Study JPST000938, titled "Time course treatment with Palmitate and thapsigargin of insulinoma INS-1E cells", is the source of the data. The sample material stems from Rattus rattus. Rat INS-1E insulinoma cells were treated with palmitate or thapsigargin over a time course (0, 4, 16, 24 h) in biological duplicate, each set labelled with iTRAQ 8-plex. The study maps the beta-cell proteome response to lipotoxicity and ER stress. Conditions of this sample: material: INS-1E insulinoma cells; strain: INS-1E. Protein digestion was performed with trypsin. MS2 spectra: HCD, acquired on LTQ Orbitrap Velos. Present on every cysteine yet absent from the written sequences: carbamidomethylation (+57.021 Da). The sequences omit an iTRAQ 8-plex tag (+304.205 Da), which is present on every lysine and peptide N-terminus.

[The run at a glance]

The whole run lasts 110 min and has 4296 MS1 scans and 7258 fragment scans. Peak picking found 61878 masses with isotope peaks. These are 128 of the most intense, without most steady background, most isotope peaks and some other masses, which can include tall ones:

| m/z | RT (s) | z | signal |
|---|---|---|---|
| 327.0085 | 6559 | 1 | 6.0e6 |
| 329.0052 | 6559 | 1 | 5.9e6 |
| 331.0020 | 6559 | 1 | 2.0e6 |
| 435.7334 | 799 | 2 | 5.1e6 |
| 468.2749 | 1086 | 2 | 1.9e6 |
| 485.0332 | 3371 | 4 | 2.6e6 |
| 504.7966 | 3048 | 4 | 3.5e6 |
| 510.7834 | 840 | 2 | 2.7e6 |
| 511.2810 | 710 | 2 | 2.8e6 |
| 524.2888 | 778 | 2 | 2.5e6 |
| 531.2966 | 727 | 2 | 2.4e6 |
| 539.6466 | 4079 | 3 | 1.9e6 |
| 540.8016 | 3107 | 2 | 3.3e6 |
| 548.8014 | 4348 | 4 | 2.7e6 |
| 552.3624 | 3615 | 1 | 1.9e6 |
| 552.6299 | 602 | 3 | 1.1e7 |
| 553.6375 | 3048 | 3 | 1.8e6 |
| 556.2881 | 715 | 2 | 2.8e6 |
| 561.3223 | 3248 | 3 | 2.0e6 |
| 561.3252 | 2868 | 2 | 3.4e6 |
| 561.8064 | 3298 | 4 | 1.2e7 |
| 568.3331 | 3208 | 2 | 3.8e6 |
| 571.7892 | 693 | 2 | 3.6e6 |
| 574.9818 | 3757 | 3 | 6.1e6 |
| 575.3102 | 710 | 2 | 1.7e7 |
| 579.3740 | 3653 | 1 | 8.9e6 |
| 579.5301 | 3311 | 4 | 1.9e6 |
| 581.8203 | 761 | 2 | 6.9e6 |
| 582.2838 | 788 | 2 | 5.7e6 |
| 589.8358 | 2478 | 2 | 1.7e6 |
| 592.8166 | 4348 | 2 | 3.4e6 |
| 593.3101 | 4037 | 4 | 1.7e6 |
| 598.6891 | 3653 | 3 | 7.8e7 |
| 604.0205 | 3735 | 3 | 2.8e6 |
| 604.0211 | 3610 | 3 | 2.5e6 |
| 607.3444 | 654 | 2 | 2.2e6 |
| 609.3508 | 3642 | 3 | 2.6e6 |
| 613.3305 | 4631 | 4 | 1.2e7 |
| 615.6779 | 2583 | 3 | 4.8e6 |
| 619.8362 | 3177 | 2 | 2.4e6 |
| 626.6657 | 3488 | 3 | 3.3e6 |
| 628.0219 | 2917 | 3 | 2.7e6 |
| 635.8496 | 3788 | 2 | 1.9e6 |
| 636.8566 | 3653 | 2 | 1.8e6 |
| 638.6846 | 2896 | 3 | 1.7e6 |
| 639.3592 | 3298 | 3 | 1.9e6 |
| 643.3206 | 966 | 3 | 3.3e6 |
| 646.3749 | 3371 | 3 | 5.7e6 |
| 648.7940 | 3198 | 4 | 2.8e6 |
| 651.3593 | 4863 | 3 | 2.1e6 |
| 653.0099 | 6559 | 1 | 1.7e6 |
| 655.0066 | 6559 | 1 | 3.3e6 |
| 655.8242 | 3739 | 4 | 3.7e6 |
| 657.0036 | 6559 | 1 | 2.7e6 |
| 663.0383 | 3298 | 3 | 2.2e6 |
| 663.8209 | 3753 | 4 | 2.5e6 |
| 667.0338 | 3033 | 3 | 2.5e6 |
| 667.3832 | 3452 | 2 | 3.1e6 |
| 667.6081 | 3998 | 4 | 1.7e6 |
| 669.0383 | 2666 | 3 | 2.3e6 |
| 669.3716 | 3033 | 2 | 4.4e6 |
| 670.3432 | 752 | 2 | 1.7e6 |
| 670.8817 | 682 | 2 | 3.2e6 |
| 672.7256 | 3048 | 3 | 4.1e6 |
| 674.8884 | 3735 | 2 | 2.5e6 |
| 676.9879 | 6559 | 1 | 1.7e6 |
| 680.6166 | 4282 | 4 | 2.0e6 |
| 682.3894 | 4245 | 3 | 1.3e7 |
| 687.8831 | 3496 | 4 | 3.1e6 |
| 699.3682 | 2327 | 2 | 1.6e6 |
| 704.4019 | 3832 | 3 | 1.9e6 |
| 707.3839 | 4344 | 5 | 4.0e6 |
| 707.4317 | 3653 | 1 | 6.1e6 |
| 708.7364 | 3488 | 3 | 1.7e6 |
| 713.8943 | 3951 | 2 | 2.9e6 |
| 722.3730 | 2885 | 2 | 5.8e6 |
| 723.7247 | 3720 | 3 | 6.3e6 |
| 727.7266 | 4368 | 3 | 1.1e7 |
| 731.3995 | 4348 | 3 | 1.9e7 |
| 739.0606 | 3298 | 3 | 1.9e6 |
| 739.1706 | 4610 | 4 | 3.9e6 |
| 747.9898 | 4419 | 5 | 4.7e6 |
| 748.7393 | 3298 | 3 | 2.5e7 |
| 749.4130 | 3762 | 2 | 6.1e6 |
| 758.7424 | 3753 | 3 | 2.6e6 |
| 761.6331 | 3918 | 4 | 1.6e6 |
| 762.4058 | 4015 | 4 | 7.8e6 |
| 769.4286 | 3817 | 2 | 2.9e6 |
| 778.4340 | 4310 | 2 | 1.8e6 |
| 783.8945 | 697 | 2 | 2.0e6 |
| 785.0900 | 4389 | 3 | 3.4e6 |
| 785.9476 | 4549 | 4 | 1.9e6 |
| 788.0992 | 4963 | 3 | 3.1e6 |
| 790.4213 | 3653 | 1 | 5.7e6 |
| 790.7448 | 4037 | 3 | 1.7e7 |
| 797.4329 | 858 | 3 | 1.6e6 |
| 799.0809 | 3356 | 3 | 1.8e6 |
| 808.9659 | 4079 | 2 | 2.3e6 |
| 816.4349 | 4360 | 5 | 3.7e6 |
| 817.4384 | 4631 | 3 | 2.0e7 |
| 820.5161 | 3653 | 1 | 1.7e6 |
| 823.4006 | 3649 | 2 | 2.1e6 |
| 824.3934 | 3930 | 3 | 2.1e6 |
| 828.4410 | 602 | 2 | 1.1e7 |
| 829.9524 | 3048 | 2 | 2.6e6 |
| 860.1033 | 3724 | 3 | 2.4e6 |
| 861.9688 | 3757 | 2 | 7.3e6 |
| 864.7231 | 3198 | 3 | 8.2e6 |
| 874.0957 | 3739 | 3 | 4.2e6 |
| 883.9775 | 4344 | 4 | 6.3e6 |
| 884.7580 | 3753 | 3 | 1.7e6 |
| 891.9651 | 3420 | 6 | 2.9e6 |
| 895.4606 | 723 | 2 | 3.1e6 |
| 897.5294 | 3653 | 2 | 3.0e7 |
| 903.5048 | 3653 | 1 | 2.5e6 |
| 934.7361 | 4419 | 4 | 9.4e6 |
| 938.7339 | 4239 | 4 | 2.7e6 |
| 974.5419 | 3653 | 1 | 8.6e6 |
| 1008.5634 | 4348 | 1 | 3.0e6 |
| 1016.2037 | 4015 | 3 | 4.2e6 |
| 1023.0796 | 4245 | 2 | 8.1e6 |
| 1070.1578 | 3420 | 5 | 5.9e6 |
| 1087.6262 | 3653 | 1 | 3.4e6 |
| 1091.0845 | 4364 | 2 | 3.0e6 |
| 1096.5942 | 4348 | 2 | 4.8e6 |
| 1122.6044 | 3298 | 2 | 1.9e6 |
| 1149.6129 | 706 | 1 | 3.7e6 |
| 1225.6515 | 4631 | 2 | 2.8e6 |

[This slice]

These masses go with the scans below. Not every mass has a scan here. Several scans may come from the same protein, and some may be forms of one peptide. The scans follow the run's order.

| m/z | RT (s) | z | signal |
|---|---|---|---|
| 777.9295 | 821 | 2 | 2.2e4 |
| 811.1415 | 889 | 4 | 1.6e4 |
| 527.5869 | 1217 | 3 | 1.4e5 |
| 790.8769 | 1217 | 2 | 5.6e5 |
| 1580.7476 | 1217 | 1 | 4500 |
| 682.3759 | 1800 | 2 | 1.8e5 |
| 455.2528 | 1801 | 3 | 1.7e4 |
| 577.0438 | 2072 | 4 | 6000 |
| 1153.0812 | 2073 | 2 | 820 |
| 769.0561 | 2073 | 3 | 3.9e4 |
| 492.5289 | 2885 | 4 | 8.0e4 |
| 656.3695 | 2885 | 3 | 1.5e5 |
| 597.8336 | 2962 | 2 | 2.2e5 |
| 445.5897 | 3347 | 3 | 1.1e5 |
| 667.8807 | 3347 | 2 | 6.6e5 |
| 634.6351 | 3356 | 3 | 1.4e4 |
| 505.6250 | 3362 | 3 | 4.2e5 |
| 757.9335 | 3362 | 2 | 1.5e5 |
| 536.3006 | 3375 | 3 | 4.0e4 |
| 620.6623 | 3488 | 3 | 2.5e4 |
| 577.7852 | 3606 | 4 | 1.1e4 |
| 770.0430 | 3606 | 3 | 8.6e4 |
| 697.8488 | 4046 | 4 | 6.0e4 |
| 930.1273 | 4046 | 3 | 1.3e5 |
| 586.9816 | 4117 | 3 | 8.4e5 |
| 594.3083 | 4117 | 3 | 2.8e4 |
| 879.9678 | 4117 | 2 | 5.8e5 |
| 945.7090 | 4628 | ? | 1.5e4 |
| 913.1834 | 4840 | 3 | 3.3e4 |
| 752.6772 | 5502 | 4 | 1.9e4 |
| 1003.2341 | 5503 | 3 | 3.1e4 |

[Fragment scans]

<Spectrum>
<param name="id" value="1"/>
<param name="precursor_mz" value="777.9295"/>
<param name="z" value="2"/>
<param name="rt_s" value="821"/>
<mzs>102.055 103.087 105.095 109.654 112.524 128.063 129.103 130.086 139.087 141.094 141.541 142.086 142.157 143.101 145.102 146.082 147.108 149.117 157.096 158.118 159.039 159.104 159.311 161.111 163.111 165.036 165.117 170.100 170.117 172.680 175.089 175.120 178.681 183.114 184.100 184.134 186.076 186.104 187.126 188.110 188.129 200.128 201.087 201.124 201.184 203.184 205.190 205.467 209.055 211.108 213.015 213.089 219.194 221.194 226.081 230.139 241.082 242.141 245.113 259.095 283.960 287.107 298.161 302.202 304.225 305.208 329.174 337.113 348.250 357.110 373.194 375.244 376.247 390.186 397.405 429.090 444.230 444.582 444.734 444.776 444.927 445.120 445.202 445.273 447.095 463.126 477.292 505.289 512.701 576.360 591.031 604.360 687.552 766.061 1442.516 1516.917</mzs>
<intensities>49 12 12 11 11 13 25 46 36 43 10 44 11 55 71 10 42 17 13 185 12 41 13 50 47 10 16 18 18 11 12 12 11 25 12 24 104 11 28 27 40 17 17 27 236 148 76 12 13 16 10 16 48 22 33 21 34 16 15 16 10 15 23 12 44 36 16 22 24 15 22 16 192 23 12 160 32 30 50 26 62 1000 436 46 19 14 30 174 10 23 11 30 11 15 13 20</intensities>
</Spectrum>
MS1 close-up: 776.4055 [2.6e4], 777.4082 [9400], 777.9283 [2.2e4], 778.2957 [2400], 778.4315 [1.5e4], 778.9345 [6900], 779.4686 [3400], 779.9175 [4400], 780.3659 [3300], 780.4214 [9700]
Explained peaks: none made
Suggested sequence: none found

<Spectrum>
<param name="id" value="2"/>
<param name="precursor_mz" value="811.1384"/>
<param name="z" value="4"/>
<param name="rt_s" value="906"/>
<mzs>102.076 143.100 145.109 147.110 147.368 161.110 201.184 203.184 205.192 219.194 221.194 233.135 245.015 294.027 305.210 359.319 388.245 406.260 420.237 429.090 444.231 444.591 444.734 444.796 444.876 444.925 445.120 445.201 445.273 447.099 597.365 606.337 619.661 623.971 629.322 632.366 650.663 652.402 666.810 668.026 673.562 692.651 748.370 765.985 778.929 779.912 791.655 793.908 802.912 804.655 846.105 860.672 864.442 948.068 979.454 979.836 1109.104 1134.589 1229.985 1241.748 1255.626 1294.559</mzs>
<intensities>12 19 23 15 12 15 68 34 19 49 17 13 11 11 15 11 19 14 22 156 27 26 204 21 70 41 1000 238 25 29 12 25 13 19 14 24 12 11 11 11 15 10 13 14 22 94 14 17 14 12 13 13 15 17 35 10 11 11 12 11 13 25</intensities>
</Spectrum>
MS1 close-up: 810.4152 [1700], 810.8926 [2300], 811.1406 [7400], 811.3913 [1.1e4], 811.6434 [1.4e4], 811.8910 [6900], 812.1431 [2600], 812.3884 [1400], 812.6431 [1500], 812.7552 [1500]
Explained peaks: none made
Suggested sequence: unknown

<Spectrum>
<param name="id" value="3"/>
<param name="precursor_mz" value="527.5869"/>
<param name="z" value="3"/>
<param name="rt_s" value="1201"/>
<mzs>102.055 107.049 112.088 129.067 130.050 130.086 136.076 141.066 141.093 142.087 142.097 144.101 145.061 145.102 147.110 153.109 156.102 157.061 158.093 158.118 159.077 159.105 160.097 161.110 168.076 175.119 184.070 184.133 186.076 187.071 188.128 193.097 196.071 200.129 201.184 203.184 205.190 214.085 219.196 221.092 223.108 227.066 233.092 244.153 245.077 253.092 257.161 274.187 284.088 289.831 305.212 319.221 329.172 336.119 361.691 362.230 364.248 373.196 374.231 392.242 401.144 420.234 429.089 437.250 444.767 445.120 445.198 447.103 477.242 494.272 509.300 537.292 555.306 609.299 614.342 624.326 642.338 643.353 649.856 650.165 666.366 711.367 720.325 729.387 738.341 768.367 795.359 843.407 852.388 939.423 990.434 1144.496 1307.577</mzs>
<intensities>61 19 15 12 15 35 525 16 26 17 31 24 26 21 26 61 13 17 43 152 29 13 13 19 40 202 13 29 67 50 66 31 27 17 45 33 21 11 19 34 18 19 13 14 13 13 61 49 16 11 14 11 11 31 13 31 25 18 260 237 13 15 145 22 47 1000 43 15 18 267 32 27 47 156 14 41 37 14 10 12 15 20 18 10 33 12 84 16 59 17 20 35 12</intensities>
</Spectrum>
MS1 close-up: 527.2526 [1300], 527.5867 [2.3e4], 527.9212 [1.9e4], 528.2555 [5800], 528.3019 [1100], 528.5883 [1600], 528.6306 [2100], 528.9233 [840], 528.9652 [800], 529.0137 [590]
Explained peaks: 175.119 y(1), 274.187 y(2), 437.250 y(3), 494.272 y(4), 609.299 y(5), 738.341 y(6), 795.359 y(7), 852.388 y(8), 939.423 y(9), 392.242 b(1), 555.306 b(2), 642.338 b(3), 729.387 b(4), 843.407 b(6), 1144.496 b(9), 1307.577 b(10), 158.093 y(1)-NH3, 257.161 y(2)-NH3, 420.234 y(3)-NH3, 477.242 y(4)-NH3, 720.325 y(6)-H2O, 537.292 b(2)-H2O, 624.326 b(3)-H2O, 711.367 b(4)-H2O, 768.367 b(5)-H2O, 364.248 a(1), 614.342 a(3), 145.061 SG internal, 159.077 GE-CO internal, 187.071 GE internal, 193.097 GY-CO internal, 221.092 GY internal, 227.066 ED-H2O internal, 245.077 ED internal, 336.119 DGY internal, 102.055 imm E, 112.088 imm R-NH3, 136.076 imm Y, 305.212 whole tag
Suggested sequence: SYSSGGEDGYVR
Assignment confidence: 99%
Source protein: Eukaryotic translation initiation factor 3 subunit I (Eif3i, B0BNA7, Rattus norvegicus)

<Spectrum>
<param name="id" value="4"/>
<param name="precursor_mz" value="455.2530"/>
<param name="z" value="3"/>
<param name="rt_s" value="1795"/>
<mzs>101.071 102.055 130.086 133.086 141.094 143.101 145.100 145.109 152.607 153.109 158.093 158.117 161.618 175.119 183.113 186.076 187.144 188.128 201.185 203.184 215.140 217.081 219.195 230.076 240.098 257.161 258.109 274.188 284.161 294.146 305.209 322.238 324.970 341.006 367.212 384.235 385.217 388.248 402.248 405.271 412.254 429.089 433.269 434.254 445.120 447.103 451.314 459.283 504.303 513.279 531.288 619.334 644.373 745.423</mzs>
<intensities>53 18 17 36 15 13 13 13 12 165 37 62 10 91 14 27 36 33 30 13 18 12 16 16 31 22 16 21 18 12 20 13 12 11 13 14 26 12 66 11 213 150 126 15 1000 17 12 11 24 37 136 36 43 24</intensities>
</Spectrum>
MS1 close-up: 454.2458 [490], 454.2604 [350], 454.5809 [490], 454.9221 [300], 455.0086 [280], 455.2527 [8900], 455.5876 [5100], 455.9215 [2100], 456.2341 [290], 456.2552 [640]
Explained peaks: 175.119 y(1), 274.188 y(2), 402.248 y(3), 531.288 y(4), 644.373 y(5), 745.423 y(6), 433.269 b(1), 504.303 b(2), 619.334 b(3), 158.093 y(1)-NH3, 257.161 y(2)-NH3, 384.235 y(3)-H2O, 385.217 y(3)-NH3, 513.279 y(4)-H2O, 405.271 a(1), 101.071 imm Q, 102.055 imm E, 305.209 whole tag
Suggested sequence: QADTLEQVR
Assignment confidence: 99%
Source protein: Rab GTPase-binding effector protein 2 (Rabep2, Q62835, Rattus norvegicus)

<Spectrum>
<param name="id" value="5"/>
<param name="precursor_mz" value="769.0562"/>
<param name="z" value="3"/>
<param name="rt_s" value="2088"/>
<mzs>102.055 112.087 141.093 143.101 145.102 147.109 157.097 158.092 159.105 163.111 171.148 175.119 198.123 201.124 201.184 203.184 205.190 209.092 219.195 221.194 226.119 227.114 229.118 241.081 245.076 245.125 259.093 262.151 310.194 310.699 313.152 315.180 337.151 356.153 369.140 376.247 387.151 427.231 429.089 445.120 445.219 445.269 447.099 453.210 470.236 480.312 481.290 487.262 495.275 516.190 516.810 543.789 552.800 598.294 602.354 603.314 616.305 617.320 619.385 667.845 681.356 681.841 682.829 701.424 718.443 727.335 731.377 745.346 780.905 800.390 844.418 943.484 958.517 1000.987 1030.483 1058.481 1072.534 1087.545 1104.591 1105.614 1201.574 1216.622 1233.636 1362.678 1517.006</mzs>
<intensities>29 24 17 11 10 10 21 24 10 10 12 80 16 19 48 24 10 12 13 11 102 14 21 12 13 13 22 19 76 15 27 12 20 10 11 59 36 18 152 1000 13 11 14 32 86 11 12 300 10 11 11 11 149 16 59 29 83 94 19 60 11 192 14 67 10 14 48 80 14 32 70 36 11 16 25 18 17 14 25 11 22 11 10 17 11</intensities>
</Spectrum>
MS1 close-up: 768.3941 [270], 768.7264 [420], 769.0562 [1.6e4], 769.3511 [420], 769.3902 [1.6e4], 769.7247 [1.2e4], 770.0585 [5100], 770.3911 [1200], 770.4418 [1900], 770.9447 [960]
Explained peaks: 175.119 y(1), 262.151 y(2), 487.262 y(4), 616.305 y(5), 745.346 y(6), 844.418 y(7), 943.484 y(8), 1072.534 y(9), 1201.574 y(10), 376.247 b(1), 619.385 b(3), 310.194 b(3)++, 718.443 b(4), 1104.591 b(8), 552.800 b(8)++, 1233.636 b(9), 617.320 b(9)++, 1362.678 b(10), 681.841 b(10)++, 731.377 b(11)++, 780.905 b(12)++, 158.092 y(1)-NH3, 245.125 y(2)-NH3, 470.236 y(4)-NH3, 598.294 y(5)-H2O, 727.335 y(6)-H2O, 445.269 b(2)-H2O, 602.354 b(3)-NH3, 701.424 b(4)-NH3, 543.789 b(8)-H2O++, 1216.622 b(9)-NH3, 198.123 PQ-CO internal, 201.124 EV-CO internal, 226.119 PQ internal, 229.118 EV internal, 241.081 EE-H2O internal, 245.076 DE internal, 259.093 EE internal, 313.152 PQS internal, 387.151 PSSD internal, 516.190 PSSDE internal, 102.055 imm E, 112.087 imm R-NH3, 310.699 b(3)++ M+1
Suggested sequence: ASRVPSSDEEVVEEPQSR
Assignment confidence: 99%
Source protein: Tankyrase 1 binding protein 1 (Tnks1bp1, D3ZF26, Rattus norvegicus)

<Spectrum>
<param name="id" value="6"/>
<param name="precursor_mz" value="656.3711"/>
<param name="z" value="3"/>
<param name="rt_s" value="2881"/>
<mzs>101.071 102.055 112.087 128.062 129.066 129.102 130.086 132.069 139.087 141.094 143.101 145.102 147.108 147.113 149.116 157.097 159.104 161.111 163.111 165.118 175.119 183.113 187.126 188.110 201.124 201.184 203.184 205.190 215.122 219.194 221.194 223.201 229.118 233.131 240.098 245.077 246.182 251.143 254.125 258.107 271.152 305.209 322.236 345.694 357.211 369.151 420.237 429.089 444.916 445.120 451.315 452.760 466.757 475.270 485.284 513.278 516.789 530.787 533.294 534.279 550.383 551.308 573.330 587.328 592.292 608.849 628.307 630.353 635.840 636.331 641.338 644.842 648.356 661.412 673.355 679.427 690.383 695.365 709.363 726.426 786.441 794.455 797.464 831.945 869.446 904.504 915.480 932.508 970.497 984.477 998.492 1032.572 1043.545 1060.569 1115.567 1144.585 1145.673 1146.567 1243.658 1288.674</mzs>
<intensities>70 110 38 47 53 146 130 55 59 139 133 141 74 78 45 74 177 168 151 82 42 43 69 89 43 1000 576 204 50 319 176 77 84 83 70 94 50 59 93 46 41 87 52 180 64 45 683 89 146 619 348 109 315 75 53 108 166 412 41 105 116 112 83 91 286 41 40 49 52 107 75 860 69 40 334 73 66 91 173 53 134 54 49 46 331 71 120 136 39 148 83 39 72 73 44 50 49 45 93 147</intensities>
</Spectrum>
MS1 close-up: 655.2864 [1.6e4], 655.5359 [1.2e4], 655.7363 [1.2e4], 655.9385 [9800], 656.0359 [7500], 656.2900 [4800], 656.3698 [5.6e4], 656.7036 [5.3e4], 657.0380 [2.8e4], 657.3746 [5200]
Explained peaks: 451.315 y(1), 550.383 y(2), 679.427 y(3), 794.455 y(4), 420.237 b(1), 534.279 b(2), 690.383 b(3), 345.694 b(3)++, 932.508 b(5), 466.757 b(5)++, 1060.569 b(6), 530.787 b(6)++, 587.328 b(7)++, 1288.674 b(8), 644.842 b(8)++, 709.363 b(9)++, 661.412 y(3)-H2O, 630.353 y(8)-H2O++, 673.355 b(3)-NH3, 786.441 b(4)-NH3, 915.480 b(5)-NH3, 1043.545 b(6)-NH3, 635.840 b(8)-H2O++, 636.331 b(8)-NH3++, 904.504 a(5), 1032.572 a(6), 513.278 NRIE internal, 101.071 imm Q, 102.055 imm E, 112.087 imm R-NH3, 305.209 whole tag
Suggested sequence: DNRIEQLDEVK
Assignment confidence: 99%
Source protein: Nischarin (Nisch, Q4G017, Rattus norvegicus)

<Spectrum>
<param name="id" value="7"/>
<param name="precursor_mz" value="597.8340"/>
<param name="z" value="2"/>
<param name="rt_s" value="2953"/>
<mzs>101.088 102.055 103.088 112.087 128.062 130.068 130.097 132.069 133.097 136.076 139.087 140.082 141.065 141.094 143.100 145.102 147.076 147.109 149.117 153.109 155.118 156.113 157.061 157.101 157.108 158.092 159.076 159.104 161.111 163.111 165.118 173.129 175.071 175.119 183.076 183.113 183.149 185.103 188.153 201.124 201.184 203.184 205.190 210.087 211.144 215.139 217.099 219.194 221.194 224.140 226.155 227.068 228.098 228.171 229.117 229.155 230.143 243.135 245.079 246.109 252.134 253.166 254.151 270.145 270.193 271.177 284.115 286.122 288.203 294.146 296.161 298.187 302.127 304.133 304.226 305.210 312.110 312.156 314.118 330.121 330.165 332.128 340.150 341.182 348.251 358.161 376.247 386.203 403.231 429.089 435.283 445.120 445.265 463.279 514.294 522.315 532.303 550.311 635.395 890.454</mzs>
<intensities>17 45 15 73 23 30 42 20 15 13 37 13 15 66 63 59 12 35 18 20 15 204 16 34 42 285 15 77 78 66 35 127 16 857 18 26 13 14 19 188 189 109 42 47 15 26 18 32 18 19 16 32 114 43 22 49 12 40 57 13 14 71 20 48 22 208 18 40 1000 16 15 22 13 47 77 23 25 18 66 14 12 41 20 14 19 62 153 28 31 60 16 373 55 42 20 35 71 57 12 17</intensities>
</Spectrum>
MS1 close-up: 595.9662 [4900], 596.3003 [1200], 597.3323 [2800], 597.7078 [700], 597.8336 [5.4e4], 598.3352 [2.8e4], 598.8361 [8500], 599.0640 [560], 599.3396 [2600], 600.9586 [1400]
Explained peaks: 175.119 y(1), 288.203 y(2), 403.231 y(3), 376.247 b(1), 463.279 b(2), 550.311 b(3), 157.108 y(1)-H2O, 158.092 y(1)-NH3, 270.193 y(2)-H2O, 271.177 y(2)-NH3, 386.203 y(3)-NH3, 445.265 b(2)-H2O, 532.303 b(3)-H2O, 348.251 a(1), 435.283 a(2), 522.315 a(3), 147.076 SS-CO internal, 157.061 SS-H2O internal, 173.129 SL-CO internal, 175.071 SS internal, 183.113 SL-H2O internal, 201.124 SL internal, 215.139 LE-CO internal, 227.068 ED-H2O internal, 229.117 DL internal, 243.135 LE internal, 245.079 ED internal, 312.156 SLE-H2O internal, 330.165 SLE internal, 340.150 LED-H2O internal, 358.161 LED internal, 102.055 imm E, 112.087 imm R-NH3, 305.210 whole tag
Suggested sequence: ASSLEDLR
Assignment confidence: 99%
Source protein: 28S rRNA (cytosine-C(5))-methyltransferase (Nsun5, A6J0D2, Rattus norvegicus)

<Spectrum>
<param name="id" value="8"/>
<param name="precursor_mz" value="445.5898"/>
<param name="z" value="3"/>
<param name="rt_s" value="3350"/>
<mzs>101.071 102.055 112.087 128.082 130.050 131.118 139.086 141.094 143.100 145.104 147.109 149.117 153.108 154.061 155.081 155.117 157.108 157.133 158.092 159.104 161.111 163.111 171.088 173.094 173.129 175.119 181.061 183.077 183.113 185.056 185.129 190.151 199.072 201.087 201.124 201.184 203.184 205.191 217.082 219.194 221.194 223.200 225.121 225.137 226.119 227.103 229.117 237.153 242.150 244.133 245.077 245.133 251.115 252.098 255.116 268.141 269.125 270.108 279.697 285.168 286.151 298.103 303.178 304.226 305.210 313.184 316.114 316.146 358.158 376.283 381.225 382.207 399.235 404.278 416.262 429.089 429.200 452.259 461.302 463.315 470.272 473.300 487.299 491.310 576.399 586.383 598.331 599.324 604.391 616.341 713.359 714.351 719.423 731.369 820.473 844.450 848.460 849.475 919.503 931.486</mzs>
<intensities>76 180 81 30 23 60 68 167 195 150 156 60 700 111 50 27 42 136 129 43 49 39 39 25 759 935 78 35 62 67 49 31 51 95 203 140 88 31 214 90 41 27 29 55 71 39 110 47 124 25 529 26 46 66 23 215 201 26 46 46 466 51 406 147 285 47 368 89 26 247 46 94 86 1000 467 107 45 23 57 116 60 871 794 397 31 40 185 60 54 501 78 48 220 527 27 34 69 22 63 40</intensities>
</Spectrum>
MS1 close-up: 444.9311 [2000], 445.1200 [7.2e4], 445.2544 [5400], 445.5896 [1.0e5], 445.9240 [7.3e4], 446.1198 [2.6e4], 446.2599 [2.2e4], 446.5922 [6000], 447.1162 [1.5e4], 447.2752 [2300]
Explained peaks: 175.119 y(1), 303.178 y(2), 416.262 y(3), 487.299 y(4), 616.341 y(5), 731.369 y(6), 844.450 y(7), 931.486 y(8), 404.278 b(1), 491.310 b(2), 604.391 b(3), 719.423 b(4), 848.460 b(5), 919.503 b(6), 157.108 y(1)-H2O, 158.092 y(1)-NH3, 285.168 y(2)-H2O, 286.151 y(2)-NH3, 399.235 y(3)-NH3, 470.272 y(4)-NH3, 598.331 y(5)-H2O, 713.359 y(6)-H2O, 473.300 b(2)-H2O, 586.383 b(3)-H2O, 376.283 a(1), 463.315 a(2), 576.399 a(3), 820.473 a(5), 157.133 AL-CO internal, 173.094 EA-CO internal, 173.129 SL-CO internal, 183.077 EA-H2O internal, 183.113 SL-H2O internal, 185.129 AL internal, 201.087 EA internal, 201.124 SL internal, 217.082 DE-CO internal, 229.117 LD internal, 242.150 LQ internal, 245.077 DE internal, 298.103 DEA-H2O internal, 313.184 ALQ internal, 316.114 DEA internal, 316.146 SLD internal, 358.158 LDE internal, 429.200 LDEA internal, 101.071 imm Q, 102.055 imm E, 112.087 imm R-NH3, 305.210 whole tag, 714.351 y(6)-H2O M+1, 849.475 b(5) M+1
Suggested sequence: VSLDEALQR
Assignment confidence: 99%
Source protein: Plectin (Plec, P30427, Rattus norvegicus)

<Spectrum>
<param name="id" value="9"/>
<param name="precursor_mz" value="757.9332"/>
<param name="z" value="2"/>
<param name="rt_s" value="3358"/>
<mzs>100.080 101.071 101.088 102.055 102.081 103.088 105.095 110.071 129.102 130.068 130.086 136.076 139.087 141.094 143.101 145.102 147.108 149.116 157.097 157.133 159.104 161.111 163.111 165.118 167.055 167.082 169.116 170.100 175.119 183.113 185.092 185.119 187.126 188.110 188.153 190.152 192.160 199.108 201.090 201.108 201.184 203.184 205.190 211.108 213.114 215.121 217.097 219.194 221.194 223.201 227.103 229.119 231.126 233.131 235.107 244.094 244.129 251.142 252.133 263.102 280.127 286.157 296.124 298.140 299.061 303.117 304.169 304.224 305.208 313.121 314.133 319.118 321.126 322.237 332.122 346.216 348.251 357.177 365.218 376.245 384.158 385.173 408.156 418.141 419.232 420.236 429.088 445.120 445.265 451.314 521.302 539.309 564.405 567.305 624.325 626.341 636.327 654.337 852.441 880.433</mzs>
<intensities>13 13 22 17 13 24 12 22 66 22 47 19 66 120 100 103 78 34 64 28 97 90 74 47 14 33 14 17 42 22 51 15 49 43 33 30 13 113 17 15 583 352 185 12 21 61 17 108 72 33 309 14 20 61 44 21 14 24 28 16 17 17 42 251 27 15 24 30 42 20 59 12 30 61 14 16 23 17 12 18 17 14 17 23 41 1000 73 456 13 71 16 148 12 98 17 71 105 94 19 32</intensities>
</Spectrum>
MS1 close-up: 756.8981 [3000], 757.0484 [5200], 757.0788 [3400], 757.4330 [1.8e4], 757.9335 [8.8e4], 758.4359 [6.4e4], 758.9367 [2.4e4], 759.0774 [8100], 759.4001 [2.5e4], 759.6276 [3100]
Explained peaks: 451.314 y(1), 564.405 y(2), 420.236 b(1), 567.305 b(2), 654.337 b(3), 880.433 b(5), 636.327 b(3)-H2O, 539.309 a(2), 626.341 a(3), 852.441 a(5), 280.127 PEA-H2O internal, 296.124 SPE-H2O internal, 298.140 PEA internal, 314.133 SPE internal, 385.173 SPEA internal, 102.055 imm E, 305.208 whole tag
Suggested sequence: DFSPEALK
Assignment confidence: 99%
Source protein: Eukaryotic translation initiation factor 3 subunit H (Eif3h, Q6P9U8, Rattus norvegicus)

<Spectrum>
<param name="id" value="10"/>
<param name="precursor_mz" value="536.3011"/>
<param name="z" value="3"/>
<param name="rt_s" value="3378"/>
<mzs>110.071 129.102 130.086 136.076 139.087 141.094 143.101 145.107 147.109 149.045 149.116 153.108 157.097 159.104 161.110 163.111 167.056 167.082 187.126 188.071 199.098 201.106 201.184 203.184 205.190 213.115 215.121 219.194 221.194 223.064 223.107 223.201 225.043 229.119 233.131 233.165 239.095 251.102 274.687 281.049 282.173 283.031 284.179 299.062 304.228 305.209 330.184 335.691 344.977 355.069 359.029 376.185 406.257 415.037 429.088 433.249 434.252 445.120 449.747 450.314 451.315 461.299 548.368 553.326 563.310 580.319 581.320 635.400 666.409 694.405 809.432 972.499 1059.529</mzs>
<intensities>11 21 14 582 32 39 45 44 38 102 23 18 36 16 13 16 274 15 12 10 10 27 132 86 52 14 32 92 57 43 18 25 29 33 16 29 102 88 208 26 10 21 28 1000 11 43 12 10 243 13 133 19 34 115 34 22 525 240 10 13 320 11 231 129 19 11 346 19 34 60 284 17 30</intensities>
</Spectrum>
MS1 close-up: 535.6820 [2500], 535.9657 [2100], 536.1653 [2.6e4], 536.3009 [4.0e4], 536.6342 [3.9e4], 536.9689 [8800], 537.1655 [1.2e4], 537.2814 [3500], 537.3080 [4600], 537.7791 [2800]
Explained peaks: 451.315 y(1), 548.368 y(2), 274.687 y(2)++, 635.400 y(3), 434.252 b(1), 581.320 b(2), 694.405 b(3), 809.432 b(4), 972.499 b(5), 1059.529 b(6), 563.310 b(2)-H2O, 406.257 a(1), 553.326 a(2), 666.409 a(3), 223.107 YS-CO internal, 229.119 ID internal, 251.102 YS internal, 376.185 FID internal, 136.076 imm Y, 305.209 whole tag
Suggested sequence: EFIDYSPK
Assignment confidence: 99%
Source protein: NADH dehydrogenase [ubiquinone] 1 beta subcomplex subunit 5, mitochondrial (Ndufb5, D4A565, Rattus norvegicus)

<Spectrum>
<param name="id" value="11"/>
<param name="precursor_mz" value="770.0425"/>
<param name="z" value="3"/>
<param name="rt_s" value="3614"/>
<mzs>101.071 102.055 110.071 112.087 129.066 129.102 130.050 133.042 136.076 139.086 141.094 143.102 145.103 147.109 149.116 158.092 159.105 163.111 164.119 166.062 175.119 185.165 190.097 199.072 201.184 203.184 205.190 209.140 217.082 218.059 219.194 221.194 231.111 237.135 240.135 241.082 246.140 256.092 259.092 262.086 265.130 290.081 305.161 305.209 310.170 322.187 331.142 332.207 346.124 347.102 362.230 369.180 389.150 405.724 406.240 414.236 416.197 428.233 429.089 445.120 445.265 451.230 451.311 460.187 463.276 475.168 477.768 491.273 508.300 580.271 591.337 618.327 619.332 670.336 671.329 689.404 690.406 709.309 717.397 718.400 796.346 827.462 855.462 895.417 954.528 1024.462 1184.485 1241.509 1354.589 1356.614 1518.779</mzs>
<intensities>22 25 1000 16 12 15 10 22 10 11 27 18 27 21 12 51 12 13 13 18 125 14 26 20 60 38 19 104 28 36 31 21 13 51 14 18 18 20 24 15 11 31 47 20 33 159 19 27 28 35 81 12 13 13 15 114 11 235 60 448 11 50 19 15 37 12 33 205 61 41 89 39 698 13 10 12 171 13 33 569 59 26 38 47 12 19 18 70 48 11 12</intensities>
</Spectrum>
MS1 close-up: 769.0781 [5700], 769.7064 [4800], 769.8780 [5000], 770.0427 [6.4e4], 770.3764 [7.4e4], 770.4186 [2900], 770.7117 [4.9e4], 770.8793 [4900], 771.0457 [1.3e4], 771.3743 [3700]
Explained peaks: 175.119 y(1), 322.187 y(2), 451.230 y(3), 580.271 y(4), 709.309 y(5), 796.346 y(6), 895.417 y(7), 1024.462 y(8), 1184.485 y(9), 1241.509 y(10), 1354.589 y(11), 362.230 b(1), 491.273 b(2), 619.332 b(3), 718.400 b(4), 855.462 b(5), 428.233 b(5)++, 954.528 b(6), 477.768 b(6)++, 158.092 y(1)-NH3, 305.161 y(2)-NH3, 463.276 a(2), 591.337 a(3), 690.406 a(4), 827.462 a(5), 199.072 SE-H2O internal, 209.140 VH-CO internal, 217.082 SE internal, 218.059 GC internal, 237.135 VH internal, 241.082 EE-H2O internal, 259.092 EE internal, 262.086 CE-CO internal, 290.081 CE internal, 331.142 LGC internal, 346.124 SEE internal, 347.102 GCE internal, 389.150 CEV internal, 460.187 LGCE internal, 475.168 SEEE internal, 101.071 imm Q, 102.055 imm E, 110.071 imm H, 112.087 imm R-NH3, 133.042 imm C(cam), 305.209 whole tag
Suggested sequence: GEQVHVLGCEVSEEEFR
Assignment confidence: 99%
Source protein: Elongator complex protein 5 (Elp5, Q6IUP3, Rattus norvegicus)

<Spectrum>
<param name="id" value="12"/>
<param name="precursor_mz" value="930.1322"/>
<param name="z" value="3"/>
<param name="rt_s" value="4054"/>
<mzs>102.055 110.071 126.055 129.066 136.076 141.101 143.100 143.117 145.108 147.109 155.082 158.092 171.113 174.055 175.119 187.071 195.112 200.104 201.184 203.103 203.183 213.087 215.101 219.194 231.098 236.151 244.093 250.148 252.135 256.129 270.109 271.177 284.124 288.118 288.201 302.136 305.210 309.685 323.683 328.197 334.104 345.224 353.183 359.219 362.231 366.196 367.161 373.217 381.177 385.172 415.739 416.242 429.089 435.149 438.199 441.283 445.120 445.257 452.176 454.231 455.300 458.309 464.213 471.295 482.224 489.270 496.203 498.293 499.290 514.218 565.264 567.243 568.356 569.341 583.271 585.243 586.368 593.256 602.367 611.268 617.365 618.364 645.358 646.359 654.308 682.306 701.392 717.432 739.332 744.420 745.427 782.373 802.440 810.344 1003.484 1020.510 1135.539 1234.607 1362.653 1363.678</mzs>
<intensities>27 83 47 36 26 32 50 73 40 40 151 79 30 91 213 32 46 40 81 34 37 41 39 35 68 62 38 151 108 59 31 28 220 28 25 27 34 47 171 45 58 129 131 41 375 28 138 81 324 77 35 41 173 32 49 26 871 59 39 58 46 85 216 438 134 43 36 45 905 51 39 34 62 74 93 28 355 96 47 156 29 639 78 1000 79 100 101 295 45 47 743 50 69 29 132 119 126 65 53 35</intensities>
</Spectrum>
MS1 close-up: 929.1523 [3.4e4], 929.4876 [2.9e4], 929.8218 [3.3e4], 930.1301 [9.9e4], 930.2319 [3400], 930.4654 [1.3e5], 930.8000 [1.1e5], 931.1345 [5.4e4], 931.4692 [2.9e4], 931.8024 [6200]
Explained peaks: 175.119 y(1), 288.201 y(2), 345.224 y(3), 458.309 y(4), 586.368 y(5), 701.392 y(6), 802.440 y(7), 1020.510 y(8), 1135.539 y(9), 1234.607 y(10), 1362.653 y(12), 362.231 b(1), 499.290 b(2), 250.148 b(2)++, 646.359 b(3), 323.683 b(3)++, 745.427 b(4), 373.217 b(4)++, 158.092 y(1)-NH3, 271.177 y(2)-NH3, 328.197 y(3)-NH3, 441.283 y(4)-NH3, 569.341 y(5)-NH3, 1003.484 y(8)-NH3, 471.295 a(2), 618.364 a(3), 717.432 a(4), 129.066 AG internal, 143.117 AV-CO internal, 155.082 PG internal, 171.113 AV internal, 187.071 GE internal, 195.112 PP internal, 200.104 AGA internal, 203.103 ET-CO internal, 213.087 ET-H2O internal, 215.101 VD internal, 231.098 ET internal, 244.093 DQ internal, 252.135 PPG internal, 270.109 GET-H2O internal, 284.124 PGE internal, 288.118 GET internal, 302.136 TEA internal, 334.104 DW(+31.99) internal, 381.177 PPGE internal, 385.172 PGET internal, 435.149 DW(+31.99)T internal, 482.224 PPGET internal, 514.218 PGETE internal, 585.243 PGETEA internal, 611.268 PPGETE internal, 102.055 imm E, 110.071 imm H, 305.210 whole tag, 1363.678 y(12) M+1
Suggested sequence: GHFVPPGETEAGAVDW(+31.99)TDQLGLR
Assignment confidence: 90%
Source protein: Tankyrase 1 binding protein 1 (Tnks1bp1, D3ZF26, Rattus norvegicus)

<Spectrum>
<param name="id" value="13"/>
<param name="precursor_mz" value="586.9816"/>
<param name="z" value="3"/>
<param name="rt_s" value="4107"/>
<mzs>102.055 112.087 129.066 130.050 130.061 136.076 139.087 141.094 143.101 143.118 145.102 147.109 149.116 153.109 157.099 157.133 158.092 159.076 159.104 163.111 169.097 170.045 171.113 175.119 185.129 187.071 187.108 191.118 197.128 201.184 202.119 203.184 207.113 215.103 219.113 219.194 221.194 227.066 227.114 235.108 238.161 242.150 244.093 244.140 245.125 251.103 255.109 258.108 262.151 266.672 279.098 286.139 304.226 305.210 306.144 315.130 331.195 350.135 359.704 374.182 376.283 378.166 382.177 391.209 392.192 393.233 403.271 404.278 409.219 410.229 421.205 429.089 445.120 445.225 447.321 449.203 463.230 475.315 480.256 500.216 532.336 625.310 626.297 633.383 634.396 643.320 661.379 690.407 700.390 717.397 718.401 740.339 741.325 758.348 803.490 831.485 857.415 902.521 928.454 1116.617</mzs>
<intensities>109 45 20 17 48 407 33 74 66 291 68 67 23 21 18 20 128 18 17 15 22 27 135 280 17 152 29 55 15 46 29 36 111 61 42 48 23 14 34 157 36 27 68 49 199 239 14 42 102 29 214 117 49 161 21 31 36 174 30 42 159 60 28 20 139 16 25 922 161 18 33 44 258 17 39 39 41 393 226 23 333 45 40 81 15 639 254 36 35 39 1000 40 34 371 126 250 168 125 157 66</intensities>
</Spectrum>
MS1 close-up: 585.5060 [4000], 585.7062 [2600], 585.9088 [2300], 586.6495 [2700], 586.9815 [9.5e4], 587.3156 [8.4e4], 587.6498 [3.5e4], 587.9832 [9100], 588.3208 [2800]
Explained peaks: 175.119 y(1), 262.151 y(2), 409.219 y(3), 480.256 y(4), 643.320 y(5), 758.348 y(6), 857.415 y(7), 928.454 y(8), 404.278 b(1), 475.315 b(2), 532.336 b(3), 661.379 b(4), 718.401 b(5), 831.485 b(6), 902.521 b(7), 1116.617 b(9), 158.092 y(1)-NH3, 244.140 y(2)-H2O, 245.125 y(2)-NH3, 391.209 y(3)-H2O, 392.192 y(3)-NH3, 463.230 y(4)-NH3, 625.310 y(5)-H2O, 626.297 y(5)-NH3, 740.339 y(6)-H2O, 741.325 y(6)-NH3, 700.390 b(5)-H2O, 376.283 a(1), 447.321 a(2), 633.383 a(4), 690.407 a(5), 803.490 a(6), 129.066 AG internal, 143.118 GL-CO internal, 157.133 LA-CO internal, 159.076 GE-CO internal, 171.113 GL internal, 185.129 LA internal, 187.071 GE internal, 187.108 VD-CO internal, 191.118 AF-CO internal, 207.113 YA-CO internal, 215.103 VD internal, 219.113 AF internal, 235.108 YA internal, 242.150 GLA internal, 244.093 GEG internal, 251.103 DY-CO internal, 258.108 AGE internal, 279.098 DY internal, 286.139 AVD internal, 306.144 AFS internal, 315.130 AGEG internal, 350.135 DYA internal, 378.166 VDY internal, 382.177 YAF internal, 449.203 AVDY internal, 102.055 imm E, 112.087 imm R-NH3, 136.076 imm Y, 305.210 whole tag, 410.229 y(3) M+1, 634.396 a(4) M+1
Suggested sequence: VAGEGLAVDYAFSR
Assignment confidence: 99%
Source protein: AP-3 complex subunit beta (Ap3b2, A0ABK0LE23, Rattus norvegicus)

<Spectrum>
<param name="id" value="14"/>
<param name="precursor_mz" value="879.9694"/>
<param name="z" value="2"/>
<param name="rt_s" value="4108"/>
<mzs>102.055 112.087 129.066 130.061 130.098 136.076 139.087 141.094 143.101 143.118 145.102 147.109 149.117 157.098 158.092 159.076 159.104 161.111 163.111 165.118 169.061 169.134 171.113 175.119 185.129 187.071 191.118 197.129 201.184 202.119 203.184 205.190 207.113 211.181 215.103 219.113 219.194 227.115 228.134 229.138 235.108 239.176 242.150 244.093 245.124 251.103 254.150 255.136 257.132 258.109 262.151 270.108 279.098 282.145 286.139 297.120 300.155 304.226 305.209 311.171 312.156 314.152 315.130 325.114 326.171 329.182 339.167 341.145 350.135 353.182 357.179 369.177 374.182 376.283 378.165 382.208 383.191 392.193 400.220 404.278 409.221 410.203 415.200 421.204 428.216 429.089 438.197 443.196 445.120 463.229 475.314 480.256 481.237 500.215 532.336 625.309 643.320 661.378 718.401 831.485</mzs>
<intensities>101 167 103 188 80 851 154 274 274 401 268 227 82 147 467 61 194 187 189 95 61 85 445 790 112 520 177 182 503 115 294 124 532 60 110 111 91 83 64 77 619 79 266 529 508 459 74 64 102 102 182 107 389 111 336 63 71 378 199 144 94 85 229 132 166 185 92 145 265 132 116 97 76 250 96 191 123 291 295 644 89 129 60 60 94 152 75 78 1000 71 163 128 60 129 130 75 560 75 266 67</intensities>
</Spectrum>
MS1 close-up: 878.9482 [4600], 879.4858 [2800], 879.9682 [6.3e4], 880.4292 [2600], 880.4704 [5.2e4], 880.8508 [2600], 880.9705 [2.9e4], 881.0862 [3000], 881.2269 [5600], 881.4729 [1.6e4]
The same neutral mass as scan 13, in a different charge state and at about the same time. Recurring here: that scan's b(4), b(5), b(6), y(1), y(2), y(3), y(4) and y(5).
Explained peaks: 175.119 y(1), 262.151 y(2), 409.221 y(3), 480.256 y(4), 643.320 y(5), 404.278 b(1), 475.314 b(2), 532.336 b(3), 661.378 b(4), 718.401 b(5), 831.485 b(6), 158.092 y(1)-NH3, 245.124 y(2)-NH3, 392.193 y(3)-NH3, 463.229 y(4)-NH3, 625.309 y(5)-H2O, 376.283 a(1), 242.150 GLA internal, 244.093 GEG internal, 258.109 AGE internal, 282.145 EGL-H2O internal, 286.139 AVD internal, 300.155 EGL internal, 315.130 AGEG internal, 350.135 DYA internal, 357.179 GEGL internal, 378.165 VDY internal, 102.055 imm E, 112.087 imm R-NH3, 136.076 imm Y, 305.209 whole tag
Suggested sequence: VAGEGLAVDYAFSR
Assignment confidence: 99%
Source protein: AP-3 complex subunit beta (Ap3b2, A0ABK0LE23, Rattus norvegicus)

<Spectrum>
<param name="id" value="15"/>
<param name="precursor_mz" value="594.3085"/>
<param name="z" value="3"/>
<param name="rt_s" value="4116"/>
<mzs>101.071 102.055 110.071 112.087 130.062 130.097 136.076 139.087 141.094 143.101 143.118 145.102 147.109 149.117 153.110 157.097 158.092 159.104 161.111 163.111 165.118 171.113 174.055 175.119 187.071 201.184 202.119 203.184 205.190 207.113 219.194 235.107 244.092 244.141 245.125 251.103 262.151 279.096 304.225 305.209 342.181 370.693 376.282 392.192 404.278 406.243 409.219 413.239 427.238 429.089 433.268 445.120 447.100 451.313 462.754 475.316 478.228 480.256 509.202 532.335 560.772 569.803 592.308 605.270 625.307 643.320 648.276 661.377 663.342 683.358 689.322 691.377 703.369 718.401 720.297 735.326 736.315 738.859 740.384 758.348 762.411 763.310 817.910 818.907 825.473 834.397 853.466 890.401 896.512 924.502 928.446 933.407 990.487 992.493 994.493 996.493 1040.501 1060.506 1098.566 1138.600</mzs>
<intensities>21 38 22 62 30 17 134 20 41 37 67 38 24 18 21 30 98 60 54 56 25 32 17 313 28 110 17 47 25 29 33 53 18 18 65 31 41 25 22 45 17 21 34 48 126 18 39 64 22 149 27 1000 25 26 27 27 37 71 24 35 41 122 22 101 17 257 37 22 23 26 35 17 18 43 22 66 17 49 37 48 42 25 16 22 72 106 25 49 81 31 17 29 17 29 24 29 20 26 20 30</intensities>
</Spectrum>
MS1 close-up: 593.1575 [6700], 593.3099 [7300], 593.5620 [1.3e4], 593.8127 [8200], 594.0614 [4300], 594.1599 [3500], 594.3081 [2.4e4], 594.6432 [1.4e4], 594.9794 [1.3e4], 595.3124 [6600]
Compared with scan 14, this peptide measures about 21.98 Da heavier. Shared peaks include scan 14's b(1), b(2), b(3), y(1), y(2), y(3), y(4) and y(5). Moved by the same mass: that scan's b(4) to 683.358, b(5) to 740.384, b(6) to 853.466.
Explained peaks: 175.119 y(1), 262.151 y(2), 409.219 y(3), 480.256 y(4), 643.320 y(5), 758.348 y(6), 928.446 y(8), 1098.566 y(10), 689.322 y(13)++, 404.278 b(1), 475.316 b(2), 532.335 b(3), 683.358 b(4), 740.384 b(5), 853.466 b(6), 924.502 b(7), 1138.600 b(9), 158.092 y(1)-NH3, 244.141 y(2)-H2O, 245.125 y(2)-NH3, 392.192 y(3)-NH3, 376.282 a(1), 825.473 a(6), 896.512 a(7), 112.087 imm R-NH3, 136.076 imm Y, 305.209 whole tag
Suggested sequence: VAGEGLAVDYAFSR, carrying a sodium ion in place of a proton (+21.982 Da) at an undetermined site
Assignment confidence: 90%
Source protein: AP-3 complex subunit beta (Ap3b2, A0ABK0LE23, Rattus norvegicus)

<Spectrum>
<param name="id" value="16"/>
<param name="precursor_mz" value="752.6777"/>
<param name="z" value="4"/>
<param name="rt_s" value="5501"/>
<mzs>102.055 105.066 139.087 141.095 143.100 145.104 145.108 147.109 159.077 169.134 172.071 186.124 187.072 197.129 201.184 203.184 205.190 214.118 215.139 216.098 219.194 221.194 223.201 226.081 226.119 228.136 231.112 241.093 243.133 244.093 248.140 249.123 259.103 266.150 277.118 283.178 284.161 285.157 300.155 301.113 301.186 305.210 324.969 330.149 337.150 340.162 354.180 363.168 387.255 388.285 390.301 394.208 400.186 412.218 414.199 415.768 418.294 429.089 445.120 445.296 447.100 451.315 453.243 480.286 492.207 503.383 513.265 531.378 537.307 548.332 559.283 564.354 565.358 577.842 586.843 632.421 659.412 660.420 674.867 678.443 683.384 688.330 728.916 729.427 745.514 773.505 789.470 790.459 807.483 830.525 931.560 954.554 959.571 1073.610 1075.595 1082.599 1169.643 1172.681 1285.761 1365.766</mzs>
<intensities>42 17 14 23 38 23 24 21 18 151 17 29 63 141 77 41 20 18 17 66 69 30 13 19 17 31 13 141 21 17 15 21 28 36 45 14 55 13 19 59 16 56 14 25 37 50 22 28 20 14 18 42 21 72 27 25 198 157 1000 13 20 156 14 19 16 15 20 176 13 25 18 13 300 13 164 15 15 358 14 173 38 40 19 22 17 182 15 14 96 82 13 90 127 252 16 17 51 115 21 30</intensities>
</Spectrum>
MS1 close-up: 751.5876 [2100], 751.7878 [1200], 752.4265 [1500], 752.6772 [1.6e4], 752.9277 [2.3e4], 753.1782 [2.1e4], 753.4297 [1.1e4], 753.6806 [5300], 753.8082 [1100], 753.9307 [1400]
Explained peaks: 451.315 y(1), 565.358 y(2), 678.443 y(3), 807.483 y(4), 954.554 y(5), 1169.643 y(7), 1365.766 y(9), 683.384 y(9)++, 418.294 b(1), 531.378 b(2), 660.420 b(3), 773.505 b(4), 830.525 b(5), 959.571 b(6), 1073.610 b(7), 1172.681 b(8), 1285.761 b(9), 548.332 y(2)-NH3, 789.470 y(4)-H2O, 790.459 y(4)-NH3, 674.867 y(9)-NH3++, 390.301 a(1), 503.383 a(2), 632.421 a(3), 745.514 a(4), 931.560 a(6), 159.077 GE-CO internal, 169.134 VP-CO internal, 172.071 NG internal, 186.124 NV-CO internal, 187.072 GE internal, 197.129 VP internal, 214.118 NV internal, 215.139 IE-CO internal, 216.098 SQ internal, 226.081 EN-H2O internal, 228.136 LN internal, 241.093 NGS-H2O internal, 243.133 IE internal, 244.093 EN internal, 249.123 FE-CO internal, 259.103 NGS internal, 266.150 SVP-H2O internal, 277.118 FE internal, 284.161 SVP internal, 285.157 LNG internal, 300.155 EIG internal, 301.113 GEN internal, 363.168 SQF internal, 400.186 GENV internal, 412.218 PVSQ internal, 414.199 IGEN internal, 492.207 SQFE internal, 559.283 PVSQF internal, 688.330 PVSQFE internal, 102.055 imm E, 305.210 whole tag
Suggested sequence: LIEIGENVLNGSVPVSQFEINK
Assignment confidence: 99%
Source protein: DNA polymerase alpha catalytic subunit (Pola1, O89042, Rattus norvegicus)

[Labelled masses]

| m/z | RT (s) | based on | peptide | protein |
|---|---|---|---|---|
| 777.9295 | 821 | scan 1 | unlabelled | - |
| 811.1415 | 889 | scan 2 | unlabelled | - |
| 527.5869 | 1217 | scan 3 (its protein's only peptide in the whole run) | SYSSGGEDGYVR | Eif3i (rests on one peptide) |
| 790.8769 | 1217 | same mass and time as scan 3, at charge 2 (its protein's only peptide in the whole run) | SYSSGGEDGYVR | Eif3i (rests on one peptide) |
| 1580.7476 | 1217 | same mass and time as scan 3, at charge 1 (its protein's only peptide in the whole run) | SYSSGGEDGYVR | Eif3i (rests on one peptide) |
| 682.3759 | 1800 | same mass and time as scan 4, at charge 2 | QADTLEQVR | Rabep2 |
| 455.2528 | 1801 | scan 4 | QADTLEQVR | Rabep2 |
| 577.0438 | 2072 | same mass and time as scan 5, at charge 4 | ASRVPSSDEEVVEEPQSR | Tnks1bp1 |
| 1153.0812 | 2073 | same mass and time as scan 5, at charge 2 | ASRVPSSDEEVVEEPQSR | Tnks1bp1 |
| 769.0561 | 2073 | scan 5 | ASRVPSSDEEVVEEPQSR | Tnks1bp1 |
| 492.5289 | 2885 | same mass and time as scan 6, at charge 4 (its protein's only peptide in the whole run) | DNRIEQLDEVK | Nisch (rests on one peptide) |
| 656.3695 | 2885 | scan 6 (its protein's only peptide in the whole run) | DNRIEQLDEVK | Nisch (rests on one peptide) |
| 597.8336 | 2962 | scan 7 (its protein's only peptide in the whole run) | ASSLEDLR | Nsun5 (rests on one peptide) |
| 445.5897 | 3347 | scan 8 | VSLDEALQR | Plec |
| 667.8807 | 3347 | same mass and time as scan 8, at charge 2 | VSLDEALQR | Plec |
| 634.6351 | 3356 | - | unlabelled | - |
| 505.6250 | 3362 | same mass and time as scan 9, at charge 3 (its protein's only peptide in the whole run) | DFSPEALK | Eif3h (rests on one peptide) |
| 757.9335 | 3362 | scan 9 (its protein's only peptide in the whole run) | DFSPEALK | Eif3h (rests on one peptide) |
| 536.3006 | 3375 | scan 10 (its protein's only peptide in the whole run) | EFIDYSPK | Ndufb5 (rests on one peptide) |
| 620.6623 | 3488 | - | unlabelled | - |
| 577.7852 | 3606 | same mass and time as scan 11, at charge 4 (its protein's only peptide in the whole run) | GEQVHVLGCEVSEEEFR | Elp5 (rests on one peptide) |
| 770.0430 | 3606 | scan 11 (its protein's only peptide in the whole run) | GEQVHVLGCEVSEEEFR | Elp5 (rests on one peptide) |
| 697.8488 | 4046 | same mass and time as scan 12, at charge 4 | GHFVPPGETEAGAVDW(+31.99)TDQLGLR | Tnks1bp1 |
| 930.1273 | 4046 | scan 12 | GHFVPPGETEAGAVDW(+31.99)TDQLGLR | Tnks1bp1 |
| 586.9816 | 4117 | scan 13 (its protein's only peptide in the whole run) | VAGEGLAVDYAFSR | Ap3b2 (rests on one peptide) |
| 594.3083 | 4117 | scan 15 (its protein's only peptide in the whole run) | VAGEGLAVDYAFSR with a sodium ion in place of a proton (+21.982 Da); the site is not settled | Ap3b2 (rests on one peptide) |
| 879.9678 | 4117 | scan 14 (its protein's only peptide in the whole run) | VAGEGLAVDYAFSR | Ap3b2 (rests on one peptide) |
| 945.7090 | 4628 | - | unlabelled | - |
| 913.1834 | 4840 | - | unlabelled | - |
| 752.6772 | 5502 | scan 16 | LIEIGENVLNGSVPVSQFEINK | Pola1 |
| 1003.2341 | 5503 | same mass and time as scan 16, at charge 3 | LIEIGENVLNGSVPVSQFEINK | Pola1 |

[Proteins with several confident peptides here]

- Scans 5 and 12: 2 peptides of Tankyrase 1 binding protein 1 (Tnks1bp1, D3ZF26, Rattus norvegicus). These scans cover residues 1133-1155 and 1591-1608 of its 1705 residues.